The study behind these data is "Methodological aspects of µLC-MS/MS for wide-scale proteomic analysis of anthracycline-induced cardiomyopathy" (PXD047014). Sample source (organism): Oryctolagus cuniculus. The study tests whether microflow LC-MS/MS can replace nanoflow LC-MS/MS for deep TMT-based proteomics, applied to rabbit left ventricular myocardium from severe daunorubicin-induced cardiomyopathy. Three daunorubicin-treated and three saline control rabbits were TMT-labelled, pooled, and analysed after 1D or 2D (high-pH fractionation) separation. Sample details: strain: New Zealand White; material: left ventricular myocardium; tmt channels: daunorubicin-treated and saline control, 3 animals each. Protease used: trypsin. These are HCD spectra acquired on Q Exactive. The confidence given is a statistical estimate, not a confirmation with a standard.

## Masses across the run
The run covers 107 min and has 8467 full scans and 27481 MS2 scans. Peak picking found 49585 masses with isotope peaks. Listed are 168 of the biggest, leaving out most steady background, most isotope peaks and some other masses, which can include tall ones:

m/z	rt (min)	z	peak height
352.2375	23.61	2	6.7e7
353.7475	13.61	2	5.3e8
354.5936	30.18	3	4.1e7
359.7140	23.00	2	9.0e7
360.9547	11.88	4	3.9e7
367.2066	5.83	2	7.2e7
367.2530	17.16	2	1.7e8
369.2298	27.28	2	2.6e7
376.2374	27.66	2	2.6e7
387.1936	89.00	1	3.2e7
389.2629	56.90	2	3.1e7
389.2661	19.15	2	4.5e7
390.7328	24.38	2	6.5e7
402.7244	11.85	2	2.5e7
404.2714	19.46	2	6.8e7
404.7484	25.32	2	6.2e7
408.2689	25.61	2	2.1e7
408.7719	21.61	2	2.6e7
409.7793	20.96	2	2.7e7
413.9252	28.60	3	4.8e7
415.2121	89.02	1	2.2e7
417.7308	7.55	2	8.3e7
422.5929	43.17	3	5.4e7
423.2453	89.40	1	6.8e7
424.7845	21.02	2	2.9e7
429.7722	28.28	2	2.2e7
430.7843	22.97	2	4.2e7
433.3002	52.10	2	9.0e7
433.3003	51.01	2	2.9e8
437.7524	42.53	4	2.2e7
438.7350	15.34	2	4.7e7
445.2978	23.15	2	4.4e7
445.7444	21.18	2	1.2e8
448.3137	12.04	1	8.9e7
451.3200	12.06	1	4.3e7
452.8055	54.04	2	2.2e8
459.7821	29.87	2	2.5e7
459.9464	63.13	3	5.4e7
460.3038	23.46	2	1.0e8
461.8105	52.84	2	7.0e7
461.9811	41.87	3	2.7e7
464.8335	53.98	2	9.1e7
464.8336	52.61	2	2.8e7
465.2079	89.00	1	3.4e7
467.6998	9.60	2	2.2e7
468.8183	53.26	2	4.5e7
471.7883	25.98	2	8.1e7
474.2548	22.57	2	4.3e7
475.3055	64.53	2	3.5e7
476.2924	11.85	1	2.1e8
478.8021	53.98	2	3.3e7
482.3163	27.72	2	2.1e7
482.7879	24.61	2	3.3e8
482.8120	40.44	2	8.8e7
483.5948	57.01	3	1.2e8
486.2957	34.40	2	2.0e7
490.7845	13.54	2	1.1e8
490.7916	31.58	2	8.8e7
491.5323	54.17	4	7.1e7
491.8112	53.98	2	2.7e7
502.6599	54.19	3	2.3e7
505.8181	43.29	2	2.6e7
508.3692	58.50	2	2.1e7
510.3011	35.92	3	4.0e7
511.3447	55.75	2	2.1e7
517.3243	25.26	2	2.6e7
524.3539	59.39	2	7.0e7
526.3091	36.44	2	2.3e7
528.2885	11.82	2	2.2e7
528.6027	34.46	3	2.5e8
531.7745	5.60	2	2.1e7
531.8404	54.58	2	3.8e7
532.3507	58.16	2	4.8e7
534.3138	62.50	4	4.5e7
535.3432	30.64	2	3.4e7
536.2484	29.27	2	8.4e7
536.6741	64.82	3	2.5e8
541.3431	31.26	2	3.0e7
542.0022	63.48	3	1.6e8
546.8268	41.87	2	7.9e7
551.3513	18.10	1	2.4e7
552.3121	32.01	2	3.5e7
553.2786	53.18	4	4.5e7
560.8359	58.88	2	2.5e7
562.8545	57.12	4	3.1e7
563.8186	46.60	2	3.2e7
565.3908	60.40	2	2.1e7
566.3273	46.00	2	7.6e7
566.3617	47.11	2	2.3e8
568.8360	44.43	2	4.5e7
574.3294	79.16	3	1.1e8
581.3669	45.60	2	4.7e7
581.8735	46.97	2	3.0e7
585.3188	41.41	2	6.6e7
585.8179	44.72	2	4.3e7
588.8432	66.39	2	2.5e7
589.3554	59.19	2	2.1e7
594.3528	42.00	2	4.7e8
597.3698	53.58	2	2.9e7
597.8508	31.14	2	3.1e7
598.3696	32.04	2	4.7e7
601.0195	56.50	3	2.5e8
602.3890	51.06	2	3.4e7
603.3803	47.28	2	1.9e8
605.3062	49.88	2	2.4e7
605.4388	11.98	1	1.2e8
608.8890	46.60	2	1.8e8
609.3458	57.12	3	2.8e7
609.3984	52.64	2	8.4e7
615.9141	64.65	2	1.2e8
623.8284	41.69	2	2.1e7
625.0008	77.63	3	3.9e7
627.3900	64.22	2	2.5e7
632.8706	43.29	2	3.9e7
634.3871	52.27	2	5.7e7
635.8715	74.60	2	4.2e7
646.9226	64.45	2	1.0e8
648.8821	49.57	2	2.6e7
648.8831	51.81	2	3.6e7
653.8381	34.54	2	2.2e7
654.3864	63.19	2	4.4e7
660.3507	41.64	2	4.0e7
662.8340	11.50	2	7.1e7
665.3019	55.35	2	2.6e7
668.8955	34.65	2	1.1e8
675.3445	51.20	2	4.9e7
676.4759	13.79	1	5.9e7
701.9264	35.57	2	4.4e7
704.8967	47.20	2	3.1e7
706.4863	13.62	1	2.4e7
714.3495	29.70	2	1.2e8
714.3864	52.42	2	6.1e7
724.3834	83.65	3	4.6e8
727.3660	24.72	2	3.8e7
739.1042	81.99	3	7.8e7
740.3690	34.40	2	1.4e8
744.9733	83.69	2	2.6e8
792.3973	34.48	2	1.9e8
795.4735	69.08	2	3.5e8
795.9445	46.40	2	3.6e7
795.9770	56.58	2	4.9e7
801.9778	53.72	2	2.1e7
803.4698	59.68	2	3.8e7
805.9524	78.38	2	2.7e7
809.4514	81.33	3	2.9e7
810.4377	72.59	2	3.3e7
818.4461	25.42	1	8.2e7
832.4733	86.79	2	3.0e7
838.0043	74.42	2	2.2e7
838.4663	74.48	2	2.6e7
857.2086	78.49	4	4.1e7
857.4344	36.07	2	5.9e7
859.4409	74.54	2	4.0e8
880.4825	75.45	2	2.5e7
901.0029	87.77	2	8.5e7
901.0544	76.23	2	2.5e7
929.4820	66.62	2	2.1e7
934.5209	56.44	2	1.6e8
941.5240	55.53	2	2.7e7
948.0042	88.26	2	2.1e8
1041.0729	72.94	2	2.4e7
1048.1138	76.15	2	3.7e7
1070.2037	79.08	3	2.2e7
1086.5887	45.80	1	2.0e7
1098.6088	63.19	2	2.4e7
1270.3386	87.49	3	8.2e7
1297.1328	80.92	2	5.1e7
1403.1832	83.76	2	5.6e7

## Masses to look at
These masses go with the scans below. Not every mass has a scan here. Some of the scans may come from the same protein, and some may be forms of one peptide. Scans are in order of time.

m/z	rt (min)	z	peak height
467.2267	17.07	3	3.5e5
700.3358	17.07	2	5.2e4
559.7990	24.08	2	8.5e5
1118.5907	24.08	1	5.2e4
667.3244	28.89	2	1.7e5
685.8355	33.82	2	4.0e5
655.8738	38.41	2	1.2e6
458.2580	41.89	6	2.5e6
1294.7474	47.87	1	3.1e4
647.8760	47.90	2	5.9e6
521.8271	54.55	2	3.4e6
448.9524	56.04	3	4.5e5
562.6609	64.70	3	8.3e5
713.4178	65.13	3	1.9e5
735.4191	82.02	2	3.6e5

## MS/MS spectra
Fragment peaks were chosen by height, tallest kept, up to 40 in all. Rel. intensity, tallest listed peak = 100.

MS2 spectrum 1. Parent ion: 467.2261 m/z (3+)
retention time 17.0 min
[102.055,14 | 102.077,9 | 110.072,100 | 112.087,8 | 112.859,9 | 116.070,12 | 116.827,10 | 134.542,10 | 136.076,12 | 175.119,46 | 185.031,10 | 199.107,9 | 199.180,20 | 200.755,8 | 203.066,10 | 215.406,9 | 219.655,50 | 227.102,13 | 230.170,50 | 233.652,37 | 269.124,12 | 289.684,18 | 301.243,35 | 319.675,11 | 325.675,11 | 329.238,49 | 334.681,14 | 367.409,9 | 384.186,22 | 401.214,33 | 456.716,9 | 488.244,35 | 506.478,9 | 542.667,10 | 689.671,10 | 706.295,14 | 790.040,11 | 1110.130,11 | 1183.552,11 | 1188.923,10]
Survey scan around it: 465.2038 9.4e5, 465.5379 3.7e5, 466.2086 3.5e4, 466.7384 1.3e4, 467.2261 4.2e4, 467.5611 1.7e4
Matched peaks: y1 at 175.119; y3 at 401.214; y4 at 488.244; b1 at 329.238; b2++ at 233.652; b4++ at 334.681; b6++ at 456.716; y3-NH3 at 384.186; b4-H2O++ at 325.675; a1 at 301.243; internal PE-CO at 199.107; internal SD at 203.066; internal PE at 227.102; imm(E) at 102.055; imm(H) at 110.072; imm(R-NH3) at 112.087; whole tag at 230.170
Suggested sequence: [TMT6plex]-VHSDEDSPER, probability 98%

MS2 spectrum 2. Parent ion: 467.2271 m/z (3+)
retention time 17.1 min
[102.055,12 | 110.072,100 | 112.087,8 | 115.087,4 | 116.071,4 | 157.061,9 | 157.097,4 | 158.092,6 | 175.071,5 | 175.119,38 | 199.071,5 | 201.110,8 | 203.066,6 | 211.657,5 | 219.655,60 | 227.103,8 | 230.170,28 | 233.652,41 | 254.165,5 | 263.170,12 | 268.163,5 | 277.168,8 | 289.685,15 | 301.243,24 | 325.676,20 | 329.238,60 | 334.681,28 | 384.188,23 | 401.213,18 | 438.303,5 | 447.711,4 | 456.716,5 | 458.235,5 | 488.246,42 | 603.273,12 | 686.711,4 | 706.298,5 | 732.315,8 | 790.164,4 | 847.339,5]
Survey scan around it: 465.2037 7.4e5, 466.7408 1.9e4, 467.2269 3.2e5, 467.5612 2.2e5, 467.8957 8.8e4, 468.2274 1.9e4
Same precursor as scan 1 and at about the same time. Recurring here: scan 1's b1, b2++, b4++, b6++, y1, y3 and y4.
Matched peaks: y1 at 175.119; y3 at 401.213; y3++ at 201.110; y4 at 488.246; y5 at 603.273; y6 at 732.315; y7 at 847.339; b1 at 329.238; b2++ at 233.652; b3++ at 277.168; b4++ at 334.681; b6++ at 456.716; y1-NH3 at 158.092; y3-NH3 at 384.188; b3-H2O++ at 268.163; b4-H2O++ at 325.676; b6-H2O++ at 447.711; a1 at 301.243; a2 at 438.303; internal SD-CO at 175.071; internal SD at 203.066; internal PE at 227.103; imm(E) at 102.055; imm(H) at 110.072; imm(R-NH3) at 112.087; whole tag at 230.170
Suggested sequence: [TMT6plex]-VHSDEDSPER, probability 99%

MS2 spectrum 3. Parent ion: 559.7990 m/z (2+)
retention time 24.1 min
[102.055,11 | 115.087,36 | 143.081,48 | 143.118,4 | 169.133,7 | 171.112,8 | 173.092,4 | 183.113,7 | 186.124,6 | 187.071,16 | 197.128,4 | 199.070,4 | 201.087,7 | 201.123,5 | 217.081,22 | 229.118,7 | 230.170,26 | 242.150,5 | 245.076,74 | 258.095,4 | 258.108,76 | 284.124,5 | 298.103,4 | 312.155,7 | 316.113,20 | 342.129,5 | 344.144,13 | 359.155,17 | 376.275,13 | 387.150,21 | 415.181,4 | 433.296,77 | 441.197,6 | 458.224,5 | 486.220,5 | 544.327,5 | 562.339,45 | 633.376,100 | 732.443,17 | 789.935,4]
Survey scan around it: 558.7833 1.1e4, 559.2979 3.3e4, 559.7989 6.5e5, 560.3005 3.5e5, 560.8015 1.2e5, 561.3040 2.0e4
Matched peaks: y1 at 376.275; y2 at 433.296; y3 at 562.339; y4 at 633.376; y5 at 732.443; b2 at 143.081; b3 at 258.108; b4 at 387.150; b5 at 486.220; y3-H2O at 544.327; a2 at 115.087; a4 at 359.155; a5 at 458.224; internal VA-CO at 143.118; internal VA at 171.112; internal AE-CO at 173.092; internal AD at 187.071; internal AE at 201.087; internal EV-CO at 201.123; internal DE-CO at 217.081; internal EV at 229.118; internal DE at 245.076; internal ADE-H2O at 298.103; internal ADE at 316.113; internal DEV at 344.144; internal ADEV at 415.181; imm(E) at 102.055; whole tag at 230.170
Suggested sequence: AADEVAEGK[TMT6plex], probability 99%

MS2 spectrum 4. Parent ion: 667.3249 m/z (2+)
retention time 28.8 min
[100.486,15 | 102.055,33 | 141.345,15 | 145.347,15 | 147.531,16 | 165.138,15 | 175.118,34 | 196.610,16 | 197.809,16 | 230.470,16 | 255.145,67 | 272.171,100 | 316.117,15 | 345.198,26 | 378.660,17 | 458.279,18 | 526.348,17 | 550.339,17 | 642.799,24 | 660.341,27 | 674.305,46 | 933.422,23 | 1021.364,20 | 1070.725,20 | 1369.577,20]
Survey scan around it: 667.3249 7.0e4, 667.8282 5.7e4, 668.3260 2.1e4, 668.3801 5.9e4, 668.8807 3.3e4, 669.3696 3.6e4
Matched peaks: y1 at 175.118; y2 at 272.171; y6 at 674.305; b1 at 345.198; b2 at 458.279; b4 at 660.341; b7 at 933.422; y2-NH3 at 255.145; imm(E) at 102.055
Suggested sequence: [TMT6plex]-DLSDSGEEPR, probability 99%

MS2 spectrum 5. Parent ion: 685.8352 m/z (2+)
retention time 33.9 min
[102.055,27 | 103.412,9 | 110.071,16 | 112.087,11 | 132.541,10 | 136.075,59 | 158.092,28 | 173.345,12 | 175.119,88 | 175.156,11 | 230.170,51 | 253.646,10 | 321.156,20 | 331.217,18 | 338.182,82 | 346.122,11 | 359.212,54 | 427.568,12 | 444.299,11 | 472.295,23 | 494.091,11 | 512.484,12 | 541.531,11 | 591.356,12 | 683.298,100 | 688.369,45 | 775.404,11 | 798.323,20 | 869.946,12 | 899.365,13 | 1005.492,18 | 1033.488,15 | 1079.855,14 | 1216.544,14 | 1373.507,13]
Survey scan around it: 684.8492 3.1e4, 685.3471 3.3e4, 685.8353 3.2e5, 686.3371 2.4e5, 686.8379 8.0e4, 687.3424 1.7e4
Matched peaks: y1 at 175.119; y2 at 338.182; y5 at 683.298; y6 at 798.323; y7 at 899.365; b1 at 359.212; b2 at 472.295; b4 at 688.369; b5 at 775.404; b7 at 1033.488; y1-NH3 at 158.092; y2-NH3 at 321.156; a1 at 331.217; a2 at 444.299; a7 at 1005.492; internal SEE at 346.122; imm(E) at 102.055; imm(R-NH3) at 112.087; imm(Y) at 136.075; whole tag at 230.170
Suggested sequence: [TMT6plex]-ELTN[Deamidated]SEEYR, probability 99%

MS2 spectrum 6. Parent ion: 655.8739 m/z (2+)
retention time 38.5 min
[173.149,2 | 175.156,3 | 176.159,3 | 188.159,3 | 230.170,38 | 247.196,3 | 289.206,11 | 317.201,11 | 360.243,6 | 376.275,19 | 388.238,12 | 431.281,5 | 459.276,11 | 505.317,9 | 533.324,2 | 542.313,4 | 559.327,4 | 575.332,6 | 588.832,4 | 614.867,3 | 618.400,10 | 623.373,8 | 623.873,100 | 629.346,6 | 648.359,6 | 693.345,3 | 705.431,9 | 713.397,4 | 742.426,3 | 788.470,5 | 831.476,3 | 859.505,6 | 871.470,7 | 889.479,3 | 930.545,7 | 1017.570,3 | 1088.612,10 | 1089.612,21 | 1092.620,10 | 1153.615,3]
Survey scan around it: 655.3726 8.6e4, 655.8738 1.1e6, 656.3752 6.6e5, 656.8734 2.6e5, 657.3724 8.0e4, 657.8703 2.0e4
Matched peaks: y1 at 376.275; y2 at 505.317; y3 at 618.400; y4 at 705.431; b1 at 317.201; b2 at 388.238; b3 at 459.276; b5 at 693.345; y5-CH4SO at 788.470; y6-CH4SO at 859.505; y7-CH4SO at 930.545; b4-CH4SO at 542.313; b5-CH4SO at 629.346; b6-CH4SO at 742.426; b7-CH4SO at 871.470; a1 at 289.206; a2 at 360.243; a3 at 431.281; prec-CH4SO++ at 623.873; whole tag at 230.170
Suggested sequence: [TMT6plex]-SAAM[Oxidation]SLEK[TMT6plex], probability 99%

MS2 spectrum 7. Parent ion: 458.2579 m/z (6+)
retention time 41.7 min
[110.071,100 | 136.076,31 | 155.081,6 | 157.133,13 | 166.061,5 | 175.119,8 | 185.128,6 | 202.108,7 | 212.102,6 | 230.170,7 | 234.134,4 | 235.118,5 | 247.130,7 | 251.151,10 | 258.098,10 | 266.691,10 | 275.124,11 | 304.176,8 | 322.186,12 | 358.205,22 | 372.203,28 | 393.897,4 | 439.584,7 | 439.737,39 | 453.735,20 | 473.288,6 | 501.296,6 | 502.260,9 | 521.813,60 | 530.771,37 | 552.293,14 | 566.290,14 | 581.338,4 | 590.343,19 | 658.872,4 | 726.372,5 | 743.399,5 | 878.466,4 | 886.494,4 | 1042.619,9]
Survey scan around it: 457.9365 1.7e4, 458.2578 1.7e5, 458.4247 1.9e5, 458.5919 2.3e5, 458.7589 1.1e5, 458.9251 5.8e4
Matched peaks: y1 at 175.119; y2++ at 266.691; y6++ at 473.288; y7 at 1042.619; y7++ at 521.813; y8++ at 590.343; y8+++ at 393.897; y9++ at 658.872; y9+++ at 439.584; y14+++ at 581.338; b2 at 501.296; b2++ at 251.151; b4 at 743.399; b4++ at 372.203; b5++ at 453.735; b6++ at 502.260; b7++ at 530.771; b8++ at 566.290; b4-NH3 at 726.372; internal PG at 155.081; internal AI-CO at 157.133; internal AI at 185.128; internal PN at 212.102; internal HP at 235.118; internal HH-CO at 247.130; internal HH at 275.124; internal AIH at 322.186; imm(H) at 110.071; imm(Y) at 136.076; whole tag at 230.170
Suggested sequence: [TMT6plex]-RDQNYPGAIAIHHPNVAEK[TMT6plex]R, probability 99%

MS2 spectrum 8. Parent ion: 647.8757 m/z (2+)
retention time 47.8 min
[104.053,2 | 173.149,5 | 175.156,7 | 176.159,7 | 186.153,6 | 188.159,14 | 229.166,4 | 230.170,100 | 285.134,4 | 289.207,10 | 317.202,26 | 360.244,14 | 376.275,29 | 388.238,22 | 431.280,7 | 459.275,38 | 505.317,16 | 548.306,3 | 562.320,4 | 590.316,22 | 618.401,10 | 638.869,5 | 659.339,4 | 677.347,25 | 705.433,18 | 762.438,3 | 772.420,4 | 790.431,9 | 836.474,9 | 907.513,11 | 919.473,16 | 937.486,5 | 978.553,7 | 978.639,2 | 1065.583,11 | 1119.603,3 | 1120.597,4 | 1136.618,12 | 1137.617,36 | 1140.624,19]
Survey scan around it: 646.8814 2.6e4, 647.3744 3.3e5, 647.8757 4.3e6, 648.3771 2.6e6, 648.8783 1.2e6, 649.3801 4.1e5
Against scan 6, this peptide measures about 16.00 Da lighter. Shared peaks include that scan's b1, b2, b3, y1, y2, y3 and y4. Moved by the same mass: that scan's b5 to 677.347.
Matched peaks: y1 at 376.275; y2 at 505.317; y3 at 618.401; y4 at 705.433; y5 at 836.474; y6 at 907.513; y7 at 978.553; b1 at 317.202; b2 at 388.238; b3 at 459.275; b4 at 590.316; b5 at 677.347; b6 at 790.431; b7 at 919.473; b5-H2O at 659.339; b6-H2O at 772.420; a1 at 289.207; a2 at 360.244; a3 at 431.280; a4 at 562.320; a6 at 762.438; prec-H2O++ at 638.869; imm(M) at 104.053; whole tag at 230.170
Suggested sequence: [TMT6plex]-SAAMSLEK[TMT6plex], probability 99%

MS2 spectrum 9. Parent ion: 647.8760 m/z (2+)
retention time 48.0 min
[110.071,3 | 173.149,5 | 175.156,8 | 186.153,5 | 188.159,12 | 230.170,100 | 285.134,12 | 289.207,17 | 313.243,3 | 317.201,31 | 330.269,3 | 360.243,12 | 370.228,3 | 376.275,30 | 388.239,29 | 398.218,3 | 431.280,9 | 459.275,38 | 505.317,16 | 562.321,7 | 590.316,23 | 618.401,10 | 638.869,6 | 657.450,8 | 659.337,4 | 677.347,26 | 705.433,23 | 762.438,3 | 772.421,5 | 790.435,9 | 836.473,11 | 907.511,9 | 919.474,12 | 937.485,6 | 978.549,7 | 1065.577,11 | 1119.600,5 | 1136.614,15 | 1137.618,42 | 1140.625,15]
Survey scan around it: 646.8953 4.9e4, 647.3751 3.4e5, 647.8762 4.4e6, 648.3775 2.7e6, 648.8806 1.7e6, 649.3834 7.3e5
Same precursor as scan 8 and at about the same time. Recurring here: that scan's b7, y1, y2, y3, y4, y5, y6 and y7.
Matched peaks: y1 at 376.275; y2 at 505.317; y3 at 618.401; y4 at 705.433; y5 at 836.473; y6 at 907.511; y7 at 978.549; b1 at 317.201; b2 at 388.239; b3 at 459.275; b4 at 590.316; b5 at 677.347; b6 at 790.435; b7 at 919.474; b2-H2O at 370.228; b5-H2O at 659.337; b6-H2O at 772.421; a1 at 289.207; a2 at 360.243; a3 at 431.280; a4 at 562.321; a6 at 762.438; prec-H2O++ at 638.869; whole tag at 230.170
Suggested sequence: [TMT6plex]-SAAMSLEK[TMT6plex], probability 99%

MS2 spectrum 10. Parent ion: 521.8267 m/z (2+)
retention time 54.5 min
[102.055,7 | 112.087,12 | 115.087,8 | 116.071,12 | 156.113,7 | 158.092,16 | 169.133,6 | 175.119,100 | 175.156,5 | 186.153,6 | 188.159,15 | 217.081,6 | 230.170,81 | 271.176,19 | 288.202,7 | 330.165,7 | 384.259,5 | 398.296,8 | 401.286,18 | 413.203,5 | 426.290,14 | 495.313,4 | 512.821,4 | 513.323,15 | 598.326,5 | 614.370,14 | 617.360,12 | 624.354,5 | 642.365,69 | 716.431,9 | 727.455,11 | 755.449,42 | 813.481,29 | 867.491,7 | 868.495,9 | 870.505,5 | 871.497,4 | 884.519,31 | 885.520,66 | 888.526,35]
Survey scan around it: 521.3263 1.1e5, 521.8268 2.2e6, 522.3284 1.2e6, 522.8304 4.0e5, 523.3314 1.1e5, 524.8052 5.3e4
Matched peaks: y1 at 175.119; y2 at 288.202; y3 at 401.286; y5 at 617.360; b3 at 426.290; b4 at 513.323; b5 at 642.365; b6 at 755.449; y1-NH3 at 158.092; y2-NH3 at 271.176; y3-NH3 at 384.259; b4-H2O at 495.313; b5-H2O at 624.354; a3 at 398.296; a5 at 614.370; a6 at 727.455; prec-H2O++ at 512.821; internal SE at 217.081; internal LSE at 330.165; imm(E) at 102.055; imm(R-NH3) at 112.087
Suggested sequence: RRLSELLR, probability 98%

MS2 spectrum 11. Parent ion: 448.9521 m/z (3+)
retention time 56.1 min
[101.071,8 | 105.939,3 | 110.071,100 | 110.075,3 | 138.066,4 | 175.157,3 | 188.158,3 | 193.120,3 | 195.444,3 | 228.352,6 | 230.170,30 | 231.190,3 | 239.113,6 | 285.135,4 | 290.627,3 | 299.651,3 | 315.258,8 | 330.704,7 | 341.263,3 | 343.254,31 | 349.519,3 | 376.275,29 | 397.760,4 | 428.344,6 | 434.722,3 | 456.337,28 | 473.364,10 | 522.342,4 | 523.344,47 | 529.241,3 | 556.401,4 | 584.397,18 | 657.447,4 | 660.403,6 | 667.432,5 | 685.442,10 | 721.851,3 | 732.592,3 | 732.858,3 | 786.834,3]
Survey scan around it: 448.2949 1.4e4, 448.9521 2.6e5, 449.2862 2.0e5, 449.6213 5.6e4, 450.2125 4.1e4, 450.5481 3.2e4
Matched peaks: y1 at 376.275; y2 at 523.344; y3 at 660.403; y3++ at 330.704; b1 at 343.254; b2 at 456.337; b3 at 584.397; b4 at 685.442; b4-H2O at 667.432; a1 at 315.258; a2 at 428.344; a3 at 556.401; a4 at 657.447; internal TH at 239.113; internal HF at 285.135; imm(Q) at 101.071; imm(H) at 110.071; whole tag at 230.170
Suggested sequence: [TMT6plex]-LLQTHFK[TMT6plex], probability 99%

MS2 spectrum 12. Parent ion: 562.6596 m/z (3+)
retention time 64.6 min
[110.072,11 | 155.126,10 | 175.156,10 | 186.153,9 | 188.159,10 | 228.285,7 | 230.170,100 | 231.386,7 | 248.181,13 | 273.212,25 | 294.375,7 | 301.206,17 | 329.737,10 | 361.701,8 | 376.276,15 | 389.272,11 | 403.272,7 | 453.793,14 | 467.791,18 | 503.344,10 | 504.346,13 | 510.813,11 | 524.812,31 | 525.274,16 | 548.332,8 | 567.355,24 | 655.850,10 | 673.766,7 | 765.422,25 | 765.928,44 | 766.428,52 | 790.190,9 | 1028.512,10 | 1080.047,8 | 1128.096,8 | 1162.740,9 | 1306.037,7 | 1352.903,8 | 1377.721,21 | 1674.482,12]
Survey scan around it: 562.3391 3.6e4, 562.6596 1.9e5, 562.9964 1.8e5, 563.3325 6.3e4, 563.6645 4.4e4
Matched peaks: y1 at 376.276; y2 at 525.274; y6 at 1028.512; b1 at 301.206; b2++ at 329.737; b3++ at 403.272; b4++ at 467.791; b5++ at 524.812; b7++ at 655.850; a1 at 273.212; whole tag at 230.170
Suggested sequence: [TMT6plex]-AK[TMT6plex]FENLC[Methylthio]K[TMT6plex], probability 99%

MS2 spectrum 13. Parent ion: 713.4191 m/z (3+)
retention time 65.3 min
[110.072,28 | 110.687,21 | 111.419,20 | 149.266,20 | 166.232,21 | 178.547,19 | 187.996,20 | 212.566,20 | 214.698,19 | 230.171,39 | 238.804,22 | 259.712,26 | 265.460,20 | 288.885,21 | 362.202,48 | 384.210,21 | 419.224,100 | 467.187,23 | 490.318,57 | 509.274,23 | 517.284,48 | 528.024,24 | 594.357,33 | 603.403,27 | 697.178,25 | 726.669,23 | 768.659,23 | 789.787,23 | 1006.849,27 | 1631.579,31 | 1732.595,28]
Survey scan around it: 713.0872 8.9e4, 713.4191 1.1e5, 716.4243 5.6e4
Matched peaks: y2 at 490.318; y3 at 603.403; b3 at 594.357; b4++ at 362.202; b5++ at 419.224; b7-H2O++ at 517.284; imm(H) at 110.072; whole tag at 230.171
Suggested sequence: [TMT6plex]-QVHENLTQLELINK[TMT6plex] isolated at M+1, probability 80%

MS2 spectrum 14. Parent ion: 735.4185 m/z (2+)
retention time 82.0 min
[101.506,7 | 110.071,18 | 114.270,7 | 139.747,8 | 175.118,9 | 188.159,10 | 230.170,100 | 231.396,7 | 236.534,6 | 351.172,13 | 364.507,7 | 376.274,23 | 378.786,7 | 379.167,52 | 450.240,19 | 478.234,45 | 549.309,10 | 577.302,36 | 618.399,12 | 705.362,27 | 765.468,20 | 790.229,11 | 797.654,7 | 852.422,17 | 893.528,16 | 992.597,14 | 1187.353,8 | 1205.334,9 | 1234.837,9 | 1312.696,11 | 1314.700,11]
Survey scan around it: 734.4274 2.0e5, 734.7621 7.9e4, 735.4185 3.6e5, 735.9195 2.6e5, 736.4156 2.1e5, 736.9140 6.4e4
Matched peaks: y1 at 376.274; y3 at 618.399; y4 at 765.468; y5 at 893.528; y6 at 992.597; b1 at 379.167; b2 at 478.234; b3 at 577.302; b4 at 705.362; b5 at 852.422; a1 at 351.172; a2 at 450.240; a3 at 549.309; whole tag at 230.170
Suggested sequence: [TMT6plex]-C[Methylthio]VVQFLEK[TMT6plex], probability 99%

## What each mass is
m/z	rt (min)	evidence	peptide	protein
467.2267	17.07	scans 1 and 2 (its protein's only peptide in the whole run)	[TMT6plex]-VHSDEDSPER	LYR motif-containing protein 9 (G1TKR6) (rests on one peptide)
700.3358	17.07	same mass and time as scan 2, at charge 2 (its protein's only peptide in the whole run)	[TMT6plex]-VHSDEDSPER	LYR motif-containing protein 9 (G1TKR6) (rests on one peptide)
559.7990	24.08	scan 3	AADEVAEGK[TMT6plex]	Fumarate hydratase, mitochondrial (G1TUE0)
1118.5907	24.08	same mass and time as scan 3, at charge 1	AADEVAEGK[TMT6plex]	Fumarate hydratase, mitochondrial (G1TUE0)
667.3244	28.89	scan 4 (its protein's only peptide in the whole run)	[TMT6plex]-DLSDSGEEPR	RANBP3 (rests on one peptide)
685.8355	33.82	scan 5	[TMT6plex]-ELTN[Deamidated]SEEYR	Ig-like domain-containing protein (G1U9S3)
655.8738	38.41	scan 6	[TMT6plex]-SAAM[Oxidation]SLEK[TMT6plex]	Ig-like domain-containing protein (G1U9S3)
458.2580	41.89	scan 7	[TMT6plex]-RDQNYPGAIAIHHPNVAEK[TMT6plex]R	Protease 1 (P15636) of Achromobacter lyticus, a contaminant
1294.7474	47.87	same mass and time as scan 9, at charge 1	[TMT6plex]-SAAMSLEK[TMT6plex]	Ig-like domain-containing protein (G1U9S3)
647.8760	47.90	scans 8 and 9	[TMT6plex]-SAAMSLEK[TMT6plex]	Ig-like domain-containing protein (G1U9S3)
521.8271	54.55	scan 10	RRLSELLR	HSP90AB1
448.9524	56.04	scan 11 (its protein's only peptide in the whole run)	[TMT6plex]-LLQTHFK[TMT6plex]	SEC23IP (rests on one peptide)
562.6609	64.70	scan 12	[TMT6plex]-AK[TMT6plex]FENLC[Methylthio]K[TMT6plex]	HSP90AB1
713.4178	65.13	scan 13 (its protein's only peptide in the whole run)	[TMT6plex]-QVHENLTQLELINK[TMT6plex] isolated at M+1 (uncertain)	SYNE1, if the peptide is right (rests on one peptide)
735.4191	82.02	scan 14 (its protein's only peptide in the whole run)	[TMT6plex]-C[Methylthio]VVQFLEK[TMT6plex]	PPP2R5D (or a close relative) (rests on one peptide)

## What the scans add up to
- Scans 5, 6, 8 and 9: 2 peptides of Ig-like domain-containing protein (G1U9S3). These scans cover residues 25-32 and 90-98 of its 438 residues.
- Scans 10 and 12: 2 peptides of Heat shock protein HSP 90-beta (HSP90AB1, P30947). These scans cover residues 451-458 and 560-567 of its 726 residues.